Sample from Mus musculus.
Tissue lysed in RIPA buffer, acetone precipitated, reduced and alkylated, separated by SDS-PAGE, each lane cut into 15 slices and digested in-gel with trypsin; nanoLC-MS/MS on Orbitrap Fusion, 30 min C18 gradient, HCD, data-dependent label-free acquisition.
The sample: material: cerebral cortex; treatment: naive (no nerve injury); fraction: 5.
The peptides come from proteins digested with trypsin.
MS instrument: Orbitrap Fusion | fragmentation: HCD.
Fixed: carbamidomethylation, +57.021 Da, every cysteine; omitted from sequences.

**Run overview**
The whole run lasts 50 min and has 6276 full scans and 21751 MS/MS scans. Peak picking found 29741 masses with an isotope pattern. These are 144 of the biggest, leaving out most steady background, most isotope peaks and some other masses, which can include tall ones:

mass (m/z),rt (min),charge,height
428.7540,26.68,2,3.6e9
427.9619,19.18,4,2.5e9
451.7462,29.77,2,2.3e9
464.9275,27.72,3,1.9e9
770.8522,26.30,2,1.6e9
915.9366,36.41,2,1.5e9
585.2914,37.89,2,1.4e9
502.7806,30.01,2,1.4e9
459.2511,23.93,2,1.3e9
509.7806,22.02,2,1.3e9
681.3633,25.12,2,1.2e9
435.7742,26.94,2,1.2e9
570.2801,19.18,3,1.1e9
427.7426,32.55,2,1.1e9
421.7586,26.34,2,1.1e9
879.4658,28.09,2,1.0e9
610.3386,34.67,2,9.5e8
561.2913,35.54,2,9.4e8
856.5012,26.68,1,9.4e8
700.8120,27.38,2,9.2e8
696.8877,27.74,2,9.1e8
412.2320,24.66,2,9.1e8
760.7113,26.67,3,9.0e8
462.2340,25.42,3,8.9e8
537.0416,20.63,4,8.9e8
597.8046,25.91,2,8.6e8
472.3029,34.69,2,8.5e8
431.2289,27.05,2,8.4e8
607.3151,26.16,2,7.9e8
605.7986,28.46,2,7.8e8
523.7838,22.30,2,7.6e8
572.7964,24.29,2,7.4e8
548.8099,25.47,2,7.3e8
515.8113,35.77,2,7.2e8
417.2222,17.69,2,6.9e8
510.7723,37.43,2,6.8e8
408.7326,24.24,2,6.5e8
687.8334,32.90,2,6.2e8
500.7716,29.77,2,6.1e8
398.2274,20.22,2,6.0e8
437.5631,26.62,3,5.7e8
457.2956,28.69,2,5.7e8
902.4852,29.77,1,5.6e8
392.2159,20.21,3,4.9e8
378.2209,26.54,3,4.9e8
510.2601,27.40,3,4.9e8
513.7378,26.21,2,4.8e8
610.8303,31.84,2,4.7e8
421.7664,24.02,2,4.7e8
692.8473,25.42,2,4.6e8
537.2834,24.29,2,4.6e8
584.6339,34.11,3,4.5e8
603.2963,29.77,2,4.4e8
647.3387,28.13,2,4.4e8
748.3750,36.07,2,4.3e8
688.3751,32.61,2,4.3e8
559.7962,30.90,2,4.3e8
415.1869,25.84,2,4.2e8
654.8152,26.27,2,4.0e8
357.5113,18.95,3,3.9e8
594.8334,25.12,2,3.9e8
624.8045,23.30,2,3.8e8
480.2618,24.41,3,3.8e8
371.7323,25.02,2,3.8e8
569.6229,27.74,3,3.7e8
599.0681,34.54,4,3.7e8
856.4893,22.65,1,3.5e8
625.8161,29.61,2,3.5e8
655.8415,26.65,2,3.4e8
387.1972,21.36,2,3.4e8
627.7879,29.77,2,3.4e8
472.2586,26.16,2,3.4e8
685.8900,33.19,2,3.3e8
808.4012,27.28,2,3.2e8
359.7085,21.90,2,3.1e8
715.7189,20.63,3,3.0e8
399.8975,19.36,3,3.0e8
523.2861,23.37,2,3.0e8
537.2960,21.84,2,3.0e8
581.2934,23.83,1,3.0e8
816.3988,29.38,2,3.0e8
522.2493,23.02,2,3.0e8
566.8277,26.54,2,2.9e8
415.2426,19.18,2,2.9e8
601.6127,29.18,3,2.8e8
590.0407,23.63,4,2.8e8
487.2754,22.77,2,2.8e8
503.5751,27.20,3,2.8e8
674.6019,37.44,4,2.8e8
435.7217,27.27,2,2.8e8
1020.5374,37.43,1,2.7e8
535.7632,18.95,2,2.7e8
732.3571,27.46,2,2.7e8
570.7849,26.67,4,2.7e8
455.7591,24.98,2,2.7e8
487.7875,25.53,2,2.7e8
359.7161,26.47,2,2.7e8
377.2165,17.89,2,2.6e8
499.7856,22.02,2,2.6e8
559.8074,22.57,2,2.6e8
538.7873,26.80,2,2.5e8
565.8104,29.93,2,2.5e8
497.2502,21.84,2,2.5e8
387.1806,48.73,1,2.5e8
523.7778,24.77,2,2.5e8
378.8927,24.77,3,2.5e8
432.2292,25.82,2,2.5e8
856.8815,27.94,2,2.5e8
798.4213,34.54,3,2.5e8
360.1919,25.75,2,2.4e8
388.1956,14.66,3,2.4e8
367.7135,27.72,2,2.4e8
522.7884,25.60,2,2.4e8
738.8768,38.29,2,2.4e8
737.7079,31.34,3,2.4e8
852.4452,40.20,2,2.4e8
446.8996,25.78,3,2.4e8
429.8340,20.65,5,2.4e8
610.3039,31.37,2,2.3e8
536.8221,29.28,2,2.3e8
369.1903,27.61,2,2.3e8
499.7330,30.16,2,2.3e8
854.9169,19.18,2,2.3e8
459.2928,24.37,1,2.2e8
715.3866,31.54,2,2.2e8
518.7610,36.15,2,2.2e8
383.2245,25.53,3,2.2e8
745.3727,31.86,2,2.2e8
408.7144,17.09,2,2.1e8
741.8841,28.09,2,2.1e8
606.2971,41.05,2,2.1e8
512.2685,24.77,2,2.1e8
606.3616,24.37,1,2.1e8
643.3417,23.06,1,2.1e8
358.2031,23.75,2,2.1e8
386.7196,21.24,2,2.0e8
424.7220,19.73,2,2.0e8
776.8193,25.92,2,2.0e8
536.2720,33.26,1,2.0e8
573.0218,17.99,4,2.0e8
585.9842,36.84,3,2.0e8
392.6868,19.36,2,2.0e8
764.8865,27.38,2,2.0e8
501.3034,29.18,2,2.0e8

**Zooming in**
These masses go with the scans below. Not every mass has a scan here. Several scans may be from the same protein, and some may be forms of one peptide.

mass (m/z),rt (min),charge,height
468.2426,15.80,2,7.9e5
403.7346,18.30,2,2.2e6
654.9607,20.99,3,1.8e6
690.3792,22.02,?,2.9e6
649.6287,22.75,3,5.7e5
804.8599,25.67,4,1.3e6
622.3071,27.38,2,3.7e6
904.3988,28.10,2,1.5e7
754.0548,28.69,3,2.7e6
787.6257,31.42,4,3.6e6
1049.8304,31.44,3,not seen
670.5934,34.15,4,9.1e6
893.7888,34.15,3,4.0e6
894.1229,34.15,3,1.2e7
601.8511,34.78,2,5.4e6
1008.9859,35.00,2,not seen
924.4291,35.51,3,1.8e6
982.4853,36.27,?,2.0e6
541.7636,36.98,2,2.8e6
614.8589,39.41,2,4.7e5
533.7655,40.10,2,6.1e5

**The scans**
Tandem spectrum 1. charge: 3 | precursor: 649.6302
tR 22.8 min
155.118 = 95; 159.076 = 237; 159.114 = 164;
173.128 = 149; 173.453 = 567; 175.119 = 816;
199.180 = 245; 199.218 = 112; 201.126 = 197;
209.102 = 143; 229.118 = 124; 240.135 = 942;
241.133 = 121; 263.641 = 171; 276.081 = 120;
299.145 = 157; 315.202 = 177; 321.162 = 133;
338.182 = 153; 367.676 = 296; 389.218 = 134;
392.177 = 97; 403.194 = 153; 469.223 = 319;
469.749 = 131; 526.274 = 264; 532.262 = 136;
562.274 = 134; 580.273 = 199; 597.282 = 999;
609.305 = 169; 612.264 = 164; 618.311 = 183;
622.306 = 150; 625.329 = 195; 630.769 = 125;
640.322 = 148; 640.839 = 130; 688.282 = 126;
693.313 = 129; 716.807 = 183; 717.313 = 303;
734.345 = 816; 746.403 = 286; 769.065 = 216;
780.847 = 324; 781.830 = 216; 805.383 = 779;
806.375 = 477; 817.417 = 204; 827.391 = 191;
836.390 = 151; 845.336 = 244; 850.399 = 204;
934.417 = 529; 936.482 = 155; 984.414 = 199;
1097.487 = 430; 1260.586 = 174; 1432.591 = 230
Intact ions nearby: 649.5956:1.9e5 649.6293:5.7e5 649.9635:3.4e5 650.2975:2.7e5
Ion assignments: 175.119 [y1 +R] | 338.182 [y2 +Y] | 469.223 [y3 +M] | 597.282 [y4 +Q] | 299.145 [y4^2] | 734.345 [y5 +H] | 367.676 [y5^2] | 805.383 [y6 +A] | 403.194 [y6^2] | 934.417 [y7 +E] | 1097.487 [y8 +Y] | 630.769 [y9^2 +Y] | 688.282 [y10^2 +D] | 1432.591 [y11 +G] | 716.807 [y11^2] | 780.847 [y12^2 +K] | 159.076 [b2 +AS] | 850.399 [b8] | 321.162 [y2-NH3] | 717.313 [y5-NH3] | 240.135 [b3-H2O] | 201.126 [internal VE-CO] | 209.102 [internal AH] | 229.118 [internal VE]
Rank 1: ASVEKGDYYEAHQMYR
How sure: 0.99
Lower-ranked matches: none in contention

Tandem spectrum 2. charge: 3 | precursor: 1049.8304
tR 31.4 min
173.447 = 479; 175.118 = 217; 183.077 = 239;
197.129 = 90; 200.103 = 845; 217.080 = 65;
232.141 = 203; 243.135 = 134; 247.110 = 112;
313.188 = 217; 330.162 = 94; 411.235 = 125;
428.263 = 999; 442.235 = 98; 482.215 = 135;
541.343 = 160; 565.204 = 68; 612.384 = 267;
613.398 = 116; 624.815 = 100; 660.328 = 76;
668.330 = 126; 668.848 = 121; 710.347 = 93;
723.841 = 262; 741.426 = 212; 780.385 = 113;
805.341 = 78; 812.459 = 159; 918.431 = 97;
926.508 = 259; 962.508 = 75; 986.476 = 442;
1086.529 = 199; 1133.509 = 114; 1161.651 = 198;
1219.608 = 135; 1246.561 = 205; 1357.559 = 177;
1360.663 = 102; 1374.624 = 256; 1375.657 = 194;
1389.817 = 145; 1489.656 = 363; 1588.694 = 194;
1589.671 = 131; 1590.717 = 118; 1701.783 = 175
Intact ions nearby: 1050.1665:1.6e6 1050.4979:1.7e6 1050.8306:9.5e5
Ion assignments: 175.118 [y1 +R] | 232.141 [y2 +G] | 428.263 [y4 +PV] | 541.343 [y5 +L] | 612.384 [y6 +A] | 741.426 [y7 +E] | 812.459 [y8 +A] | 926.508 [y9 +N] | 1086.529 [y10 +C] | 1246.561 [y11 +C] | 1374.624 [y12 +Q] | 1489.656 [y13 +D] | 1588.694 [y14 +V] | 1701.783 [y15 +L] | 200.103 [b2 +AQ] | 313.188 [b3 +L] | 442.235 [b4 +E] | 723.841 [b12^2] | 780.385 [b13^2 +L] | 411.235 [y4-NH3] | 183.077 [b2-NH3] | 197.129 [internal PV] | 217.080 [internal ES] | 243.135 [internal LE]
Rank 1: AQLESLIEHCHQLVDQCCNAEALPVGR
How sure: 0.99
Lower-ranked matches: none in contention

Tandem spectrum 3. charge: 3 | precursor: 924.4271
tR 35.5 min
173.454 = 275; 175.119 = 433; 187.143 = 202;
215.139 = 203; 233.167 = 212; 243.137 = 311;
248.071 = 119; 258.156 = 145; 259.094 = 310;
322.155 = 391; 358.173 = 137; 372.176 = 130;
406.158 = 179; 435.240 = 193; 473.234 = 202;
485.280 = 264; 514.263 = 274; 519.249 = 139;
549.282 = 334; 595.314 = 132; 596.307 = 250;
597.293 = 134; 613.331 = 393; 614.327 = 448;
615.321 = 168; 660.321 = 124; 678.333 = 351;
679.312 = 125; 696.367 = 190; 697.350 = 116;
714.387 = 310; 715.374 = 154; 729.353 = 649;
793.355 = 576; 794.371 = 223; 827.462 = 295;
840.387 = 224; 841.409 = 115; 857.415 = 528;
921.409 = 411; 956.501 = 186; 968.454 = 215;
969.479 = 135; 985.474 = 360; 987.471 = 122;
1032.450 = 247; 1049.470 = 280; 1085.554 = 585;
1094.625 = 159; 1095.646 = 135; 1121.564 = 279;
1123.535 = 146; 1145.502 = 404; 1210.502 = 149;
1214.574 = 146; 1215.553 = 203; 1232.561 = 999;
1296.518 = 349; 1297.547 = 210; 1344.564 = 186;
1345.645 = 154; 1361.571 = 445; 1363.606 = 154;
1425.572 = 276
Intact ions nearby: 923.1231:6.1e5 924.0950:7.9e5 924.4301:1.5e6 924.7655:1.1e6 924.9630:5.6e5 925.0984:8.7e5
Ion assignments: 175.119 [y1 +R] | 322.155 [y2 +M(+15.99)] | 435.240 [y3 +I] | 549.282 [y4 +N] | 678.333 [y5 +E] | 793.355 [y6 +D] | 921.409 [y7 +Q] | 1049.470 [y8 +Q] | 1296.518 [y10 +SC] | 1425.572 [y11 +E] | 358.173 [b3 +NKD] | 514.263 [b5 +GV] | 613.331 [b6 +V] | 714.387 [b7 +T] | 827.462 [b8 +I] | 956.501 [b9 +E] | 1085.554 [b10 +E] | 258.156 [y2-CH4SO] | 485.280 [y4-CH4SO] | 614.327 [y5-CH4SO] | 660.321 [y5-H2O] | 857.415 [y7-CH4SO] | 985.474 [y8-CH4SO] | 1032.450 [y8-NH3] | 1145.502 [y9-CH4SO] | 1361.571 [y11-CH4SO] | 595.314 [b6-H2O] | 596.307 [b6-NH3] | 696.367 [b7-H2O] | 697.350 [b7-NH3] | 729.353 [b13-NH3^2] | 187.143 [internal TI-CO] | 215.139 [internal TI] | 248.071 [internal SC] | 259.094 [internal EE] | 372.176 [internal IEE] | 519.249 [internal IEEF]
Rank 1: NKDGVVTIEEFIESCQQDENIM(+15.99)R isolated at M+1
How sure: 0.99
Lower-ranked matches: none in contention

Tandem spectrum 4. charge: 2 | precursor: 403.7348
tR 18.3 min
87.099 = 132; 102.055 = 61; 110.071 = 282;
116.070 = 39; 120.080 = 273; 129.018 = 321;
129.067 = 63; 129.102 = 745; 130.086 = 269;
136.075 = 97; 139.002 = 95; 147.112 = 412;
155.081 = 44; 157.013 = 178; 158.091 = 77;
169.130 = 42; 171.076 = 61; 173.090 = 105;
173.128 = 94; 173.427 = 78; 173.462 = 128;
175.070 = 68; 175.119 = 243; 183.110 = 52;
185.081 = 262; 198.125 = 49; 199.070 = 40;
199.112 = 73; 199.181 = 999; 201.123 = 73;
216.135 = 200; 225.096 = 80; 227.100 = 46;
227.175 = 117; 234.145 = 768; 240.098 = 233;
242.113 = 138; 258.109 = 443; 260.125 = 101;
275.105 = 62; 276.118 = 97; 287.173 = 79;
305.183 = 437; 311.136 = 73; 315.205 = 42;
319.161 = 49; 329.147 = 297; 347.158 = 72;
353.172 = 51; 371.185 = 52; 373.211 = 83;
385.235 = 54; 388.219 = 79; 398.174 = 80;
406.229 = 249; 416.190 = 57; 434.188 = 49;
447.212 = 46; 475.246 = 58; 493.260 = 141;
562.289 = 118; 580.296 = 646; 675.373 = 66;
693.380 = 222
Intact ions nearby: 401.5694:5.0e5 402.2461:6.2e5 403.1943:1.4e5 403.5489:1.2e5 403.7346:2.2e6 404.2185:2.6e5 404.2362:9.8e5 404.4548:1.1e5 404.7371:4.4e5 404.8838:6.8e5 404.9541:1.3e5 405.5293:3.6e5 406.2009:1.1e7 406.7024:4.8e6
Ion assignments: 147.112 [y1 +K] | 234.145 [y2 +S] | 305.183 [y3 +A] | 406.229 [y4 +T] | 493.260 [y5 +S] | 580.296 [y6 +S] | 693.380 [y7 +L] | 227.175 [b2 +IL] | 129.102 [y1-H2O] | 130.086 [y1-NH3] | 216.135 [y2-H2O] | 287.173 [y3-H2O] | 388.219 [y4-H2O] | 475.246 [y5-H2O] | 562.289 [y6-H2O] | 675.373 [y7-H2O] | 199.181 [a2] | 155.081 [internal TA-H2O] | 173.090 [internal TA] | 173.128 [internal LS-CO] | 175.070 [internal SS] | 201.123 [internal LS] | 242.113 [internal STA-H2O] | 258.109 [internal SST-H2O] | 260.125 [internal STA] | 276.118 [internal SST] | 347.158 [internal SSTA]
Rank 1: ILSSTASK
How sure: 0.99
Lower-ranked matches: none in contention

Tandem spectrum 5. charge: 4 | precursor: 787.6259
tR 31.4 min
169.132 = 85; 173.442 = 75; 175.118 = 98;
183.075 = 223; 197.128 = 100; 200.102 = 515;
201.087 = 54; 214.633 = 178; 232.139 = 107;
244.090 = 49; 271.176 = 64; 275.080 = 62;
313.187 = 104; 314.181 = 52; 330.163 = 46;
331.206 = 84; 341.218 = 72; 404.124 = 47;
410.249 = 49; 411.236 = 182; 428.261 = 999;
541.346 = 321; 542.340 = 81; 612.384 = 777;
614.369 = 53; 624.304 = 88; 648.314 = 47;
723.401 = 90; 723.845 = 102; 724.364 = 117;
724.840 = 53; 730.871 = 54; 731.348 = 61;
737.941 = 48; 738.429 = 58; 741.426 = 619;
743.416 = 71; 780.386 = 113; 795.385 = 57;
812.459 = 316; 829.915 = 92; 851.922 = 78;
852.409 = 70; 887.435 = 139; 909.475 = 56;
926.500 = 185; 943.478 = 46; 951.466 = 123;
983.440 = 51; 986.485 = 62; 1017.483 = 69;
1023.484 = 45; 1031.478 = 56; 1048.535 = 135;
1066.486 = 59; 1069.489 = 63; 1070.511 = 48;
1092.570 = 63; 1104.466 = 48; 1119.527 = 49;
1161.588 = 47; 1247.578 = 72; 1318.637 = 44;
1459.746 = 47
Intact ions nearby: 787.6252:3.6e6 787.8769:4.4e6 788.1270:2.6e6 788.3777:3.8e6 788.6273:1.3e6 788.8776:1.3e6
The same neutral mass as scan 2, in a different charge state and at about the same time. The peaks in common include that scan's y1, y2, y4, y5, y6, y7, y8 and y9.
Ion assignments: 175.118 [y1 +R] | 232.139 [y2 +G] | 331.206 [y3 +V] | 428.261 [y4 +P] | 214.633 [y4^2] | 541.346 [y5 +L] | 271.176 [y5^2] | 612.384 [y6 +A] | 741.426 [y7 +E] | 812.459 [y8 +A] | 926.500 [y9 +N] | 200.102 [b2 +AQ] | 313.187 [b3 +L] | 1318.637 [b11] | 723.845 [b12^2 +Q] | 780.386 [b13^2 +L] | 829.915 [b14^2 +V] | 887.435 [b15^2 +D] | 951.466 [b16^2 +Q] | 1031.478 [b17^2 +C] | 314.181 [y3-NH3] | 410.249 [y4-H2O] | 411.236 [y4-NH3] | 723.401 [y7-H2O] | 909.475 [y9-NH3] | 1069.489 [y10-NH3] | 183.075 [b2-NH3] | 169.132 [internal PV-CO] | 197.128 [internal PV] | 201.087 [internal AE] | 244.090 [internal DQ] | 275.080 [internal CN] | 330.163 [internal LES] | 341.218 [internal QLV] | 404.124 [internal DQC]
Rank 1: AQLESLIEHCHQLVDQCCNAEALPVGR
How sure: 0.99
Lower-ranked matches: none in contention

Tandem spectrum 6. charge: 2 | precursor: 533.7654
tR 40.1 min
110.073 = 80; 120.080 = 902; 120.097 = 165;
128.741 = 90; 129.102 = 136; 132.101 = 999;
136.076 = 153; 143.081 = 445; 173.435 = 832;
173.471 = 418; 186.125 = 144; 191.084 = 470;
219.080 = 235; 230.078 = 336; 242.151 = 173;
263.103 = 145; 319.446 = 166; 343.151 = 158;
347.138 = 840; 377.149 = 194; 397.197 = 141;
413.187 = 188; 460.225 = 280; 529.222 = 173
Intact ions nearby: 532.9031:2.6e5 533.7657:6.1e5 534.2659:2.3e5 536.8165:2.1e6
Ion assignments: 132.101 [y1 +I] | 219.080 [b2 +SM] | 347.138 [b3 +Q] | 460.225 [b4 +L] | 191.084 [a2] | 230.078 [internal DN] | 242.151 [internal QL] | 263.103 [internal FD] | 120.080 [imm(F)]
Rank 1: SMQLFDNVI
How sure: 0.98
Lower-ranked matches: none in contention

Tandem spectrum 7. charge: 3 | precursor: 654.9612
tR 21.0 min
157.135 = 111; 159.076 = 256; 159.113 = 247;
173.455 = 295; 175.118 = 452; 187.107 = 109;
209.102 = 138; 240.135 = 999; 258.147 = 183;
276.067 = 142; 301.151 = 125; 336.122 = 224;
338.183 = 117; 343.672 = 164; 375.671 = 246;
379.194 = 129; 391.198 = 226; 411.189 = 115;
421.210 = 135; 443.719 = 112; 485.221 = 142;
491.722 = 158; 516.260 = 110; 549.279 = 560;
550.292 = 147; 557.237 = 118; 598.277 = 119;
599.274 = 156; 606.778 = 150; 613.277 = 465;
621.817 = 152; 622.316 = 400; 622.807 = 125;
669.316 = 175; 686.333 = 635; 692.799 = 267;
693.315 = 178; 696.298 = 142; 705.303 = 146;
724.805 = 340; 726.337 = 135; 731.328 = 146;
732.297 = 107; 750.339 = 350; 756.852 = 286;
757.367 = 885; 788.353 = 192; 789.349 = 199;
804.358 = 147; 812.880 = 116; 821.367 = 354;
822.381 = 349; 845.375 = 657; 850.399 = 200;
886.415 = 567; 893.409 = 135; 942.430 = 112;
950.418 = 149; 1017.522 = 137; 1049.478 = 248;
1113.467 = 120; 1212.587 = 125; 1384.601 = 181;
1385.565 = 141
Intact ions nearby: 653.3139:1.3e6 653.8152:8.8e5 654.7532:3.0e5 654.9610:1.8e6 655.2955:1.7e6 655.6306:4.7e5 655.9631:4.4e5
Compared with scan 1, this peptide measures about 15.99 Da heavier. Recurring here: that scan's b2, b8, y1 and y2. Shifted by that mass, divided by the ion's charge: scan 1's y3 to 485.221, y4 to 613.277, y5 to 750.339, y5^2 to 375.671, y6 to 821.367.
Ion assignments: 175.118 [y1 +R] | 338.183 [y2 +Y] | 485.221 [y3 +M(+15.99)] | 613.277 [y4 +Q] | 750.339 [y5 +H] | 375.671 [y5^2] | 821.367 [y6 +A] | 411.189 [y6^2] | 950.418 [y7 +E] | 1113.467 [y8 +Y] | 557.237 [y8^2] | 696.298 [y10^2 +DY] | 724.805 [y11^2 +G] | 159.076 [b2 +AS] | 258.147 [b3 +V] | 850.399 [b8] | 549.279 [y4-CH4SO] | 686.333 [y5-CH4SO] | 343.672 [y5-CH4SO^2] | 804.358 [y6-NH3] | 379.194 [y6-CH4SO^2] | 886.415 [y7-CH4SO] | 1049.478 [y8-CH4SO] | 1384.601 [y11-CH4SO] | 692.799 [y11-CH4SO^2] | 240.135 [b3-H2O] | 669.316 [b7-H2O] | 598.277 [b11-H2O^2] | 731.328 [b13-NH3^2] | 301.151 [internal KGD] | 336.122 [internal GDY]
Rank 1: ASVEKGDYYEAHQM(+15.99)YR
How sure: 0.99
Lower-ranked matches: none in contention

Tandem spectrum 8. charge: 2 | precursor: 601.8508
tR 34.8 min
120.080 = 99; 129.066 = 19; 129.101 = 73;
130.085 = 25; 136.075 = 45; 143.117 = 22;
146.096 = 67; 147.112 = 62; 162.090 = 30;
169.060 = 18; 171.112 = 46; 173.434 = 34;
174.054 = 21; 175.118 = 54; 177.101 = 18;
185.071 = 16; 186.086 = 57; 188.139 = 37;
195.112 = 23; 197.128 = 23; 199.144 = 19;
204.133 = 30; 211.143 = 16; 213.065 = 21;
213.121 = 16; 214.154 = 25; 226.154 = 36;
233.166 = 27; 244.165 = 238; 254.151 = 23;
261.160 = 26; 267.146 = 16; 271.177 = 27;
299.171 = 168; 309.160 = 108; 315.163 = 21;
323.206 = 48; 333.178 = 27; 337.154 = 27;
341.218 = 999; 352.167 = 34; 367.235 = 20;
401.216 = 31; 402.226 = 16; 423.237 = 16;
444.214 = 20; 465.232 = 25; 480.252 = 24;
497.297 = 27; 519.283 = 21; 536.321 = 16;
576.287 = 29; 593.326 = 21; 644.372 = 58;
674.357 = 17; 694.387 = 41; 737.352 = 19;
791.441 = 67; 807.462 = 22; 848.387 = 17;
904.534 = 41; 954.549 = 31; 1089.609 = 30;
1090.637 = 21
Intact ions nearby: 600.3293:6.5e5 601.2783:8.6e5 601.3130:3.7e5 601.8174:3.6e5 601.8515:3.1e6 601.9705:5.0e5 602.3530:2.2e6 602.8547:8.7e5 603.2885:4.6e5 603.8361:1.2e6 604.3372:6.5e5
Ion assignments: 147.112 [y1 +K] | 244.165 [y2 +P] | 341.218 [y3 +P] | 644.372 [y6 +FGV] | 791.441 [y7 +F] | 904.534 [y8 +L] | 1089.609 [y10 +GQ] | 171.112 [b2 +IG] | 299.171 [b3 +Q] | 129.101 [y1-H2O] | 130.085 [y1-NH3] | 226.154 [y2-H2O] | 323.206 [y3-H2O] | 143.117 [a2] | 271.177 [a3] | 593.326 [prec-NH3^2] | 186.086 [internal GQ] | 195.112 [internal PP] | 197.128 [internal VP] | 233.166 [internal LF-CO] | 254.151 [internal GVP] | 261.160 [internal LF] | 352.167 [internal FFG] | 401.216 [internal FGVP] | 120.080 [imm(F)]
Rank 1: IGQLFFGVPPK
How sure: 0.99
Lower-ranked matches: none in contention

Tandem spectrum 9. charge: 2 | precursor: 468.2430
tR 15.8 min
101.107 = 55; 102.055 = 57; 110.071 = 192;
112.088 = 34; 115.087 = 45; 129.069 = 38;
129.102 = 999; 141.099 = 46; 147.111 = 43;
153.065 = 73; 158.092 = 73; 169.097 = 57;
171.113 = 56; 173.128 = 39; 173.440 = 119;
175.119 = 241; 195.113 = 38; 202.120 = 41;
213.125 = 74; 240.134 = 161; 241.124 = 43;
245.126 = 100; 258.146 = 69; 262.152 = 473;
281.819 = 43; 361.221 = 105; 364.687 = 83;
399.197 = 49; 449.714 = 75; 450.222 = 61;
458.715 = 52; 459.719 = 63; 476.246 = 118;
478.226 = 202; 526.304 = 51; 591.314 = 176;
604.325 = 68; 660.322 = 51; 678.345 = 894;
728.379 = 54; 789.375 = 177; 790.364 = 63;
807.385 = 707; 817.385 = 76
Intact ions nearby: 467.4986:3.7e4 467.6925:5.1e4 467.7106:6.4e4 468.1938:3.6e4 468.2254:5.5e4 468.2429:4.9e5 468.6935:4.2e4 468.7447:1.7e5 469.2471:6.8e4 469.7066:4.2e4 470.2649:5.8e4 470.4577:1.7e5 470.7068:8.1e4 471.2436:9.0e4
Ion assignments: 175.119 [y1 +R] | 262.152 [y2 +S] | 478.226 [y4 +SE] | 591.314 [y5 +L] | 678.345 [y6 +S] | 807.385 [y7 +E] | 258.146 [b2 +KE] | 158.092 [y1-NH3] | 245.126 [y2-NH3] | 789.375 [y7-H2O] | 790.364 [y7-NH3] | 240.134 [b2-H2O] | 101.107 [a1] | 102.055 [imm(E)] | 112.088 [imm(R-NH3)]
Rank 1: KESLSESR
How sure: 0.99
Lower-ranked matches: none in contention

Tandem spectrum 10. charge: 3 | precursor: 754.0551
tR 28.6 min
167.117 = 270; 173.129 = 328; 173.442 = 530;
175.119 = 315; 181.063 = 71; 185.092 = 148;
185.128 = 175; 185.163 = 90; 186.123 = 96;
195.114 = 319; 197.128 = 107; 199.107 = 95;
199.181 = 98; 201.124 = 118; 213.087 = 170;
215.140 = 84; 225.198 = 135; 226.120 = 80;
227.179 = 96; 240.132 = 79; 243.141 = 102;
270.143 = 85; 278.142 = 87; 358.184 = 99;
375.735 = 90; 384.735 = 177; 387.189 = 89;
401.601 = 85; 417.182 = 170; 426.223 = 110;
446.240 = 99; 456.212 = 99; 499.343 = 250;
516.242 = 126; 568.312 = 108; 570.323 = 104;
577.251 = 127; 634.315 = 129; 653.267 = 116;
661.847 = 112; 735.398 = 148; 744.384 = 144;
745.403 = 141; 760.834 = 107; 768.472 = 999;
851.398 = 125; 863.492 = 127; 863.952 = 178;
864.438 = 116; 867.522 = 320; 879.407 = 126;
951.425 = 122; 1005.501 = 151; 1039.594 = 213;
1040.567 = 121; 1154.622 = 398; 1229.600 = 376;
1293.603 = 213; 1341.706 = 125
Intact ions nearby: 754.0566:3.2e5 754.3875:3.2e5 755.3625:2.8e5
Ion assignments: 175.119 [y1 +R] | 499.343 [y4 +PVK] | 768.472 [y7 +PAT] | 384.735 [y7^2] | 1039.594 [y10 +GDV] | 1154.622 [y11 +N(+0.98)] | 735.398 [y14^2 +ESV] | 863.952 [y17^2 +SGI] | 201.124 [b2 +SL] | 375.735 [y7-H2O^2] | 661.847 [y13-H2O^2] | 417.182 [b4-H2O] | 516.242 [b5-H2O] | 173.129 [a2] | 270.143 [internal PAT] | 387.189 [internal SGIE]
Rank 1: SLM(+15.99)SVSGIESVN(+0.98)GDVPATPVKR
How sure: 0.90
Lower-ranked matches: none in contention

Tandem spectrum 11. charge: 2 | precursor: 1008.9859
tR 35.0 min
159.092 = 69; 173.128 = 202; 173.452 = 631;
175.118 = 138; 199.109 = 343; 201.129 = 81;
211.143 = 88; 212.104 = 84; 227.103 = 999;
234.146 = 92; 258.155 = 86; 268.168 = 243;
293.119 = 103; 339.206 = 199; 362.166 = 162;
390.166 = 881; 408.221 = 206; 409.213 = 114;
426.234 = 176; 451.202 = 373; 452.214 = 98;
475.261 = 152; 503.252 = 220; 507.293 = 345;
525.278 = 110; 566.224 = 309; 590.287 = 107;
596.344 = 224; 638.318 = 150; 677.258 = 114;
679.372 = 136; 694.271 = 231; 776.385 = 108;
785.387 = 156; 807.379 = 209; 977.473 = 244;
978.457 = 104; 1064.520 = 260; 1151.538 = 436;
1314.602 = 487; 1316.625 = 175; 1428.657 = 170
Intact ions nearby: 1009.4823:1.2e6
Ion assignments: 234.146 [y2 +SK] | 451.202 [y4 +CG] | 566.224 [y5 +D] | 694.271 [y6 +Q] | 807.379 [y7 +L] | 977.473 [y9 +GL] | 1064.520 [y10 +S] | 1151.538 [y11 +S] | 1314.602 [y12 +Y] | 590.287 [b5] | 677.258 [y6-NH3] | 409.213 [b4-H2O] | 173.128 [a2] | 390.166 [internal PEY] | 503.252 [internal LPEY]
Rank 1: SLPEYLYSSGLLQDCGSK
How sure: 0.99
Lower-ranked matches: none in contention

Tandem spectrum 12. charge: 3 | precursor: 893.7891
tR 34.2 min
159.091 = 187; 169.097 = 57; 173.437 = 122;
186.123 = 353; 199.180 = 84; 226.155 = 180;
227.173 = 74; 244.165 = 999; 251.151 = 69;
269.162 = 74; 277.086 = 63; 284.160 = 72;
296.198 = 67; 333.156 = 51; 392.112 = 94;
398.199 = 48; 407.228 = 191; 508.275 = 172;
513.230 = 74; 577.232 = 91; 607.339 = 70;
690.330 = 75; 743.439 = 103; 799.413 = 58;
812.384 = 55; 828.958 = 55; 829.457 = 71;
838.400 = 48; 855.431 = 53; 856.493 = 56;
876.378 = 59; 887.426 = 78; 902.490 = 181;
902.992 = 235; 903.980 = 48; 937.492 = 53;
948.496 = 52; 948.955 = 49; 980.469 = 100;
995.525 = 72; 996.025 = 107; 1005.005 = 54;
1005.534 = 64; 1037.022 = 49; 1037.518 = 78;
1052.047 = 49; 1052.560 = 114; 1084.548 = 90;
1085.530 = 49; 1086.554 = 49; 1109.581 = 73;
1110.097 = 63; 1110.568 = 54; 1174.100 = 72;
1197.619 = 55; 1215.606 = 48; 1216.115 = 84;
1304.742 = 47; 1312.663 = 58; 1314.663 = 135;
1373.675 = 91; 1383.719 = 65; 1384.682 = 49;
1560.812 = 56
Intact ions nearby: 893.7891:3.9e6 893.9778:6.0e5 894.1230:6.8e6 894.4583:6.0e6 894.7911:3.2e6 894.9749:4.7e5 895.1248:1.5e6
Ion assignments: 244.165 [y2 +PK] | 407.228 [y3 +Y] | 508.275 [y4 +T] | 607.339 [y5 +V] | 828.958 [y14^2] | 902.490 [y15^2 +F] | 995.525 [y17^2 +AD] | 1109.581 [y19^2 +DI] | 1174.100 [y20^2 +E] | 186.123 [b2 +GK] | 333.156 [b3 +M(+15.99)] | 577.232 [b5 +ED] | 876.378 [b8 +IAD] | 887.426 [b16^2] | 980.469 [b17^2 +W] | 1037.022 [b18^2 +I] | 1086.554 [b19^2 +V] | 226.155 [y2-H2O] | 169.097 [b2-NH3] | 269.162 [b3-CH4SO] | 513.230 [b5-CH4SO] | 277.086 [internal M(+15.99)E] | 392.112 [internal M(+15.99)ED] | 159.091 [imm(W)] | 829.457 [y14^2 13C] | 902.992 [y15^2 13C] | 996.025 [y17^2 13C] | 1037.518 [b18^2 13C]
Rank 1: GKM(+15.99)EDIADFPVRPSDVWIVTYPK
How sure: 0.99
Lower-ranked matches: none in contention

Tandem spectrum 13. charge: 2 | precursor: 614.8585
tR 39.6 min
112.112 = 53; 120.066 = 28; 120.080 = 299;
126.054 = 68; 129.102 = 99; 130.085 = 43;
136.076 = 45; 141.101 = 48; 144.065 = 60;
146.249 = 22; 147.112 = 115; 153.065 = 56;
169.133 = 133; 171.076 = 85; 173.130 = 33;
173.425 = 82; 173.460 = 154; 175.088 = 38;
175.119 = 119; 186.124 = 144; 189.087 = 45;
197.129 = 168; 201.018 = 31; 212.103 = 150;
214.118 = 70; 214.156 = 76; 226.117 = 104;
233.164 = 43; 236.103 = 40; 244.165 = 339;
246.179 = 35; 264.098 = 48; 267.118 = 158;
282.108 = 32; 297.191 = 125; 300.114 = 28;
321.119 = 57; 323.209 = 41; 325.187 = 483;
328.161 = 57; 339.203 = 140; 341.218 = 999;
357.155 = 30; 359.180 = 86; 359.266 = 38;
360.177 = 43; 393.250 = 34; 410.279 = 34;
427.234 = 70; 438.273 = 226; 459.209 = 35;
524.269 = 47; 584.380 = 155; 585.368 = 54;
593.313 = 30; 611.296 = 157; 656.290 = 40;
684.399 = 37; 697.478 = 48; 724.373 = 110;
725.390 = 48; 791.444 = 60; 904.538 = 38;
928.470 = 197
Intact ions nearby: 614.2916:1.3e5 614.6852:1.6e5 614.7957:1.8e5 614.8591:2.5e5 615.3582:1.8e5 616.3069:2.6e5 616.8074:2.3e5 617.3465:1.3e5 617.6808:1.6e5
Relative to scan 8, this peptide measures about 26.02 Da heavier. Recurring here: that scan's y1, y2, y3, y7 and y8. Moved by the same mass: scan 8's b2 to 197.129, b3 to 325.187.
Ion assignments: 147.112 [y1 +K] | 244.165 [y2 +P] | 341.218 [y3 +P] | 791.444 [y7] | 904.538 [y8 +L] | 197.129 [b2 +(+26.02)-IG] | 325.187 [b3 +Q] | 438.273 [b4 +L] | 129.102 [y1-H2O] | 130.085 [y1-NH3] | 323.209 [y3-H2O] | 112.112 [a1] | 169.133 [a2] | 297.191 [a3] | 410.279 [a4] | 120.080 [imm(F)]
Rank 1: (+26.02)-IGQLFFGVPPK
How sure: 0.90
Lower-ranked matches: none in contention

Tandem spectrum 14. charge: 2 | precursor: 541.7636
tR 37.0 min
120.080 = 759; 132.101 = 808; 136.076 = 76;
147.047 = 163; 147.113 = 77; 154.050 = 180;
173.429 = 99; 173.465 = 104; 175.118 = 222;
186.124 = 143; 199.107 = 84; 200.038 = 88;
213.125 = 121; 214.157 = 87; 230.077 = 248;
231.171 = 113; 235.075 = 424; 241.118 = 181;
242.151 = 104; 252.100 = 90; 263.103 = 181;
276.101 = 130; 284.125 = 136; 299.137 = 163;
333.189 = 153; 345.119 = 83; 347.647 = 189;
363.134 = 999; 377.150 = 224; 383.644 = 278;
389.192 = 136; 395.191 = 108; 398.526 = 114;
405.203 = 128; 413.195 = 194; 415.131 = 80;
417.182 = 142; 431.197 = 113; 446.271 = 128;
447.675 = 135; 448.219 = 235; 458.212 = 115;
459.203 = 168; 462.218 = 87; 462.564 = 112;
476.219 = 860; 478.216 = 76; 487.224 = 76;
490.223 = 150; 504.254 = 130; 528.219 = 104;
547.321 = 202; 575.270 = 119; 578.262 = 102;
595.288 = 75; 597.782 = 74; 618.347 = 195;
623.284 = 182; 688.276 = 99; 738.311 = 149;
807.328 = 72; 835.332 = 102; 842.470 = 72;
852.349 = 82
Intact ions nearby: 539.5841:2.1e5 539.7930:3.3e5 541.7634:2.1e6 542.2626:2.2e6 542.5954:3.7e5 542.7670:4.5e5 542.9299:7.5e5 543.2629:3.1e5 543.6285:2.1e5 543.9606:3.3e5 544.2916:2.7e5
Compared with scan 6, this peptide measures about 16.00 Da heavier. Recurring here: scan 6's y1. Moved by the same mass: that scan's b2 to 235.075, b3 to 363.134, b4 to 476.219.
Ion assignments: 132.101 [y1 +I] | 231.171 [y2 +V] | 235.075 [b2 +SM(+15.99)] | 363.134 [b3 +Q] | 476.219 [b4 +L] | 623.284 [b5 +F] | 738.311 [b6 +D] | 852.349 [b7 +N] | 299.137 [b3-CH4SO] | 345.119 [b3-H2O] | 458.212 [b4-H2O] | 835.332 [b7-NH3] | 448.219 [a4] | 595.288 [a5] | 214.157 [internal QL-CO] | 230.077 [internal DN] | 242.151 [internal QL] | 263.103 [internal FD] | 276.101 [internal M(+15.99)Q] | 120.080 [imm(F)]
Rank 1: SM(+15.99)QLFDNVI
How sure: 0.99
Lower-ranked matches: none in contention

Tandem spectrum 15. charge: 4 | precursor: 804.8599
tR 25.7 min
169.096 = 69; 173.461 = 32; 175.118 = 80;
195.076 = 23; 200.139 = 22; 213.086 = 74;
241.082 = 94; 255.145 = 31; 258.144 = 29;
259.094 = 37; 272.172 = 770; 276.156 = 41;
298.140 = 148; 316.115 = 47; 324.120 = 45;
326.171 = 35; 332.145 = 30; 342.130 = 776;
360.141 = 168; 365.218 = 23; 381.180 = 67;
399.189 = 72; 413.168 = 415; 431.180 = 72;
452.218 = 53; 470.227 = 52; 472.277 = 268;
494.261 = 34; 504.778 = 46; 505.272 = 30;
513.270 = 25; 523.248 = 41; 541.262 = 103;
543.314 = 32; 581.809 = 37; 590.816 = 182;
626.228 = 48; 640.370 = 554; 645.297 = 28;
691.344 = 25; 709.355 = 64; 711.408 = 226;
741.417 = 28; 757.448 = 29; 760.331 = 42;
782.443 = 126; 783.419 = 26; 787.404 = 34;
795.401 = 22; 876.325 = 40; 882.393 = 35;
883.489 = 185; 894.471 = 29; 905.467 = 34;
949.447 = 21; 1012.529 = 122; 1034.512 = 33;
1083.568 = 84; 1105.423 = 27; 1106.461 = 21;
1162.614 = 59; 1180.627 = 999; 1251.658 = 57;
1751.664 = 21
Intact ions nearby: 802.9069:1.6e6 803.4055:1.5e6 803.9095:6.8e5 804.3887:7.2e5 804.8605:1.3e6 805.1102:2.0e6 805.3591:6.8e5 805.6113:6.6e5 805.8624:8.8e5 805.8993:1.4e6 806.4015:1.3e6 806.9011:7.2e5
Ion assignments: -
Rank 1: no reliable match

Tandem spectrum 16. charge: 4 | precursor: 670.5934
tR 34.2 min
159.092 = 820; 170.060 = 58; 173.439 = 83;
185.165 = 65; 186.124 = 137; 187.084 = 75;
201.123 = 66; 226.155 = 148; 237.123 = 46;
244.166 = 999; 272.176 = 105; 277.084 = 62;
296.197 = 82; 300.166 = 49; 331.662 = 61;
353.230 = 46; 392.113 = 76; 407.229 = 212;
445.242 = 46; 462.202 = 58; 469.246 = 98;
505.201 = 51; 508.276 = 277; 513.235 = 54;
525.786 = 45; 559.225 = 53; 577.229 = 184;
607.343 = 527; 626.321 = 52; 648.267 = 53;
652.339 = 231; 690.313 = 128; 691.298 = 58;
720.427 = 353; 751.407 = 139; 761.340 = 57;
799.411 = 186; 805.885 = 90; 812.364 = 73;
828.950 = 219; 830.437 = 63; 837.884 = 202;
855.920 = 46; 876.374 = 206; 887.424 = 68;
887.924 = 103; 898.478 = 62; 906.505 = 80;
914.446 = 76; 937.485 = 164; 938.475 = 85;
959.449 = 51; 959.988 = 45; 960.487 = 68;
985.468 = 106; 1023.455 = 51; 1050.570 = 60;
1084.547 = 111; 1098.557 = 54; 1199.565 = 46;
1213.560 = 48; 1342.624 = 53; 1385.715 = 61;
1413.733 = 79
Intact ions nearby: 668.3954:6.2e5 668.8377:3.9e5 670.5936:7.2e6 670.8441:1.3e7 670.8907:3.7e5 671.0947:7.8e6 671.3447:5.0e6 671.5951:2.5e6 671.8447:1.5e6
Same neutral mass as scan 12, at another charge and at about the same time. The peaks in common include that scan's b5, b8, b16^2, y2, y3, y4, y5 and y14^2.
Ion assignments: 244.166 [y2 +PK] | 407.229 [y3 +Y] | 508.276 [y4 +T] | 607.343 [y5 +V] | 720.427 [y6 +I] | 906.505 [y7 +W] | 828.950 [y14^2] | 959.988 [y16^2 +DF] | 186.124 [b2 +GK] | 462.202 [b4 +M(+15.99)E] | 577.229 [b5 +D] | 690.313 [b6 +I] | 761.340 [b7 +A] | 876.374 [b8 +D] | 1023.455 [b9 +F] | 837.884 [b15^2] | 887.424 [b16^2 +V] | 226.155 [y2-H2O] | 445.242 [y7-NH3^2] | 559.225 [b5-H2O] | 959.449 [b9-CH4SO] | 201.123 [internal VT] | 277.084 [internal M(+15.99)E] | 353.230 [internal PVR] | 392.113 [internal M(+15.99)ED] | 652.339 [internal PVRPSD] | 159.092 [imm(W)] | 887.924 [b16^2 13C] | 960.487 [y16^2 13C]
Rank 1: GKM(+15.99)EDIADFPVRPSDVWIVTYPK
How sure: 0.99
Lower-ranked matches: none in contention

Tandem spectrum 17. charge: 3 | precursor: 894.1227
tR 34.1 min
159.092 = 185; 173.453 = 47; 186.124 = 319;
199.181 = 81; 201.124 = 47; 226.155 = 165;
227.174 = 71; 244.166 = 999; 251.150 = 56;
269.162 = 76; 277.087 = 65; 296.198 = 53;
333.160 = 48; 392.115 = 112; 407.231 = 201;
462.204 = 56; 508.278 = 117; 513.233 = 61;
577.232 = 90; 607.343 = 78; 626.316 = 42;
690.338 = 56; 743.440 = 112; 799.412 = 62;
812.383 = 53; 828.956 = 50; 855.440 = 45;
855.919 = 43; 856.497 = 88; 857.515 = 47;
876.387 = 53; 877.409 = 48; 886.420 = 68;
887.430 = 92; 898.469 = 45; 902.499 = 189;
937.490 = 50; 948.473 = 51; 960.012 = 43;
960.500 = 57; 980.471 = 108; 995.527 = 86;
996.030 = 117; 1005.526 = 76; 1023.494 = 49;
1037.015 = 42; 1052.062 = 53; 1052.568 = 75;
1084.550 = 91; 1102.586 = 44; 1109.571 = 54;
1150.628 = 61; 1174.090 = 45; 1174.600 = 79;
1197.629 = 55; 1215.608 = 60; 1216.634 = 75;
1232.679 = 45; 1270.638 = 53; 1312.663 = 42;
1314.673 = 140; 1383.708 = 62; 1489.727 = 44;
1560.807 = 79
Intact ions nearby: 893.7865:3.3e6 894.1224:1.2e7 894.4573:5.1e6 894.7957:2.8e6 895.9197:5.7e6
Ion assignments: 244.166 [y2 +PK] | 407.231 [y3 +Y] | 508.278 [y4 +T] | 607.343 [y5 +V] | 828.956 [y14^2] | 902.499 [y15^2 +F] | 960.012 [y16^2 +D] | 995.527 [y17^2 +A] | 1052.062 [y18^2 +I] | 1109.571 [y19^2 +D] | 1174.090 [y20^2 +E] | 186.124 [b2 +GK] | 333.160 [b3 +M(+15.99)] | 462.204 [b4 +E] | 577.232 [b5 +D] | 876.387 [b8 +IAD] | 887.430 [b16^2] | 980.471 [b17^2 +W] | 1037.015 [b18^2 +I] | 226.155 [y2-H2O] | 1102.586 [y9-H2O] | 269.162 [b3-CH4SO] | 513.233 [b5-CH4SO] | 626.316 [b6-CH4SO] | 812.383 [b8-CH4SO] | 201.124 [internal VT] | 277.087 [internal M(+15.99)E] | 392.115 [internal M(+15.99)ED] | 159.092 [imm(W)] | 996.030 [y17^2 13C] | 1052.568 [y18^2 13C] | 1174.600 [y20^2 13C]
Rank 1: GKM(+15.99)EDIADFPVRPSDVWIVTYPK isolated at M+1
How sure: 0.99
Lower-ranked matches: none in contention

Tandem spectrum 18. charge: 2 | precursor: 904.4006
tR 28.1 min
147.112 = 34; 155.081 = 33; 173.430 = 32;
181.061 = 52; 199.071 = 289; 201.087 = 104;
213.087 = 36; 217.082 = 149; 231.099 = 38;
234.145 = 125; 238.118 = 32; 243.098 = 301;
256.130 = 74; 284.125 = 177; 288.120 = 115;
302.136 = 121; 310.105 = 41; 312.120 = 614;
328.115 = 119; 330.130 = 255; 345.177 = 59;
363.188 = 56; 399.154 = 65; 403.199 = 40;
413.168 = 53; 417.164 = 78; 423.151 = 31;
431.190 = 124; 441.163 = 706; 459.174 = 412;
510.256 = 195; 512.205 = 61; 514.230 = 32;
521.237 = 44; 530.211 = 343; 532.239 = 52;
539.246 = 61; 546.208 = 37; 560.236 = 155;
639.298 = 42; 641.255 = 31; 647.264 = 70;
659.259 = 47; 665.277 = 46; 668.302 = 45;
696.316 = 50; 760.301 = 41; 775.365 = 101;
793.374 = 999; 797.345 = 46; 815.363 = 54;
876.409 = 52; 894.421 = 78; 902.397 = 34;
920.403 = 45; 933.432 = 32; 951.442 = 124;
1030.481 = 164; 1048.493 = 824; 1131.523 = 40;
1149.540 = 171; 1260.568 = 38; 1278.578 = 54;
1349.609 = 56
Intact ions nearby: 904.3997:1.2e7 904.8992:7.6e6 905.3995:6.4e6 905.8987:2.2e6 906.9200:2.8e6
Ion assignments: 147.112 [y1 +K] | 234.145 [y2 +S] | 363.188 [y3 +E] | 510.256 [y4 +F] | 639.298 [y5 +E] | 696.316 [y6 +G] | 793.374 [y7 +P] | 894.421 [y8 +T] | 951.442 [y9 +G] | 1048.493 [y10 +P] | 1149.540 [y11 +T] | 1278.578 [y12 +E] | 243.098 [b2 +(+42.01)-AE] | 330.130 [b3 +S] | 459.174 [b4 +E] | 530.211 [b5 +A] | 659.259 [b6 +E] | 760.301 [b7 +T] | 345.177 [y3-H2O] | 775.365 [y7-H2O] | 876.409 [y8-H2O] | 933.432 [y9-H2O] | 1030.481 [y10-H2O] | 1131.523 [y11-H2O] | 1260.568 [y12-H2O] | 312.120 [b3-H2O] | 441.163 [b4-H2O] | 512.205 [b5-H2O] | 302.136 [a3] | 155.081 [internal PG] | 199.071 [internal ES-H2O] | 201.087 [internal EA] | 213.087 [internal ET-H2O] | 217.082 [internal ES] | 231.099 [internal ET] | 238.118 [internal TPG-H2O] | 256.130 [internal TPG] | 284.125 [internal PGE] | 288.120 [internal SEA] | 417.164 [internal ESEA] | 431.190 [internal PGEF] | 539.246 [internal PGTPGE] | 560.236 [internal PGEFE] | 647.264 [internal PGEFES]
Rank 1: (+42.01)-AESEAETPGTPGEFESK
How sure: 0.99
Lower-ranked matches: none in contention

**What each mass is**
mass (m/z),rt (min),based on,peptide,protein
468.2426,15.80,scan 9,KESLSESR,Kcnip2
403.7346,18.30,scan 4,ILSSTASK,Ina
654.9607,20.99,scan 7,ASVEKGDYYEAHQM(+15.99)YR,Get4
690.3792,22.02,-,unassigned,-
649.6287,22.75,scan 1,ASVEKGDYYEAHQMYR,Get4
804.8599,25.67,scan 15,unassigned,-
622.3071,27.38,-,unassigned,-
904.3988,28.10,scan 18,(+42.01)-AESEAETPGTPGEFESK,Sult4a1
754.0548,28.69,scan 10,SLM(+15.99)SVSGIESVN(+0.98)GDVPATPVKR,Rell1
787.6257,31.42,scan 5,AQLESLIEHCHQLVDQCCNAEALPVGR,Sult4a1
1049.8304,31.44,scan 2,AQLESLIEHCHQLVDQCCNAEALPVGR,Sult4a1
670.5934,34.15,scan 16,GKM(+15.99)EDIADFPVRPSDVWIVTYPK,Sult4a1
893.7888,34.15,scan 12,GKM(+15.99)EDIADFPVRPSDVWIVTYPK,Sult4a1
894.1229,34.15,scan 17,GKM(+15.99)EDIADFPVRPSDVWIVTYPK isolated at M+1,Sult4a1
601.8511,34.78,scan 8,IGQLFFGVPPK,Get4
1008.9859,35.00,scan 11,SLPEYLYSSGLLQDCGSK,Mblac2
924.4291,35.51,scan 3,NKDGVVTIEEFIESCQQDENIM(+15.99)R isolated at M+1,Kcnip2
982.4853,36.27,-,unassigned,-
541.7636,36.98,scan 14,SM(+15.99)QLFDNVI,Kcnip2
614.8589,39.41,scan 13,(+26.02)-IGQLFFGVPPK,Get4
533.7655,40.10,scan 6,SMQLFDNVI,Kcnip2

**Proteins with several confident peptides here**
- Scans 1, 7, 8 and 13: 2 peptides of Golgi to ER traffic protein 4 homolog (Get4, Q9D1H7). These scans cover residues 32-47 and 279-289 of its 327 residues.
- Scans 2, 5, 12, 16, 17 and 18: 3 peptides of Sulfotransferase 4A1 (Sult4a1, P63046). These scans cover residues 2-18, 33-55 and 221-247 of its 284 residues.
- Scans 3, 6, 9 and 14: 3 peptides of Kv channel-interacting protein 2 (Kcnip2, Q3YAB3). These scans cover residues 7-14 and 239-270 of its 270 residues.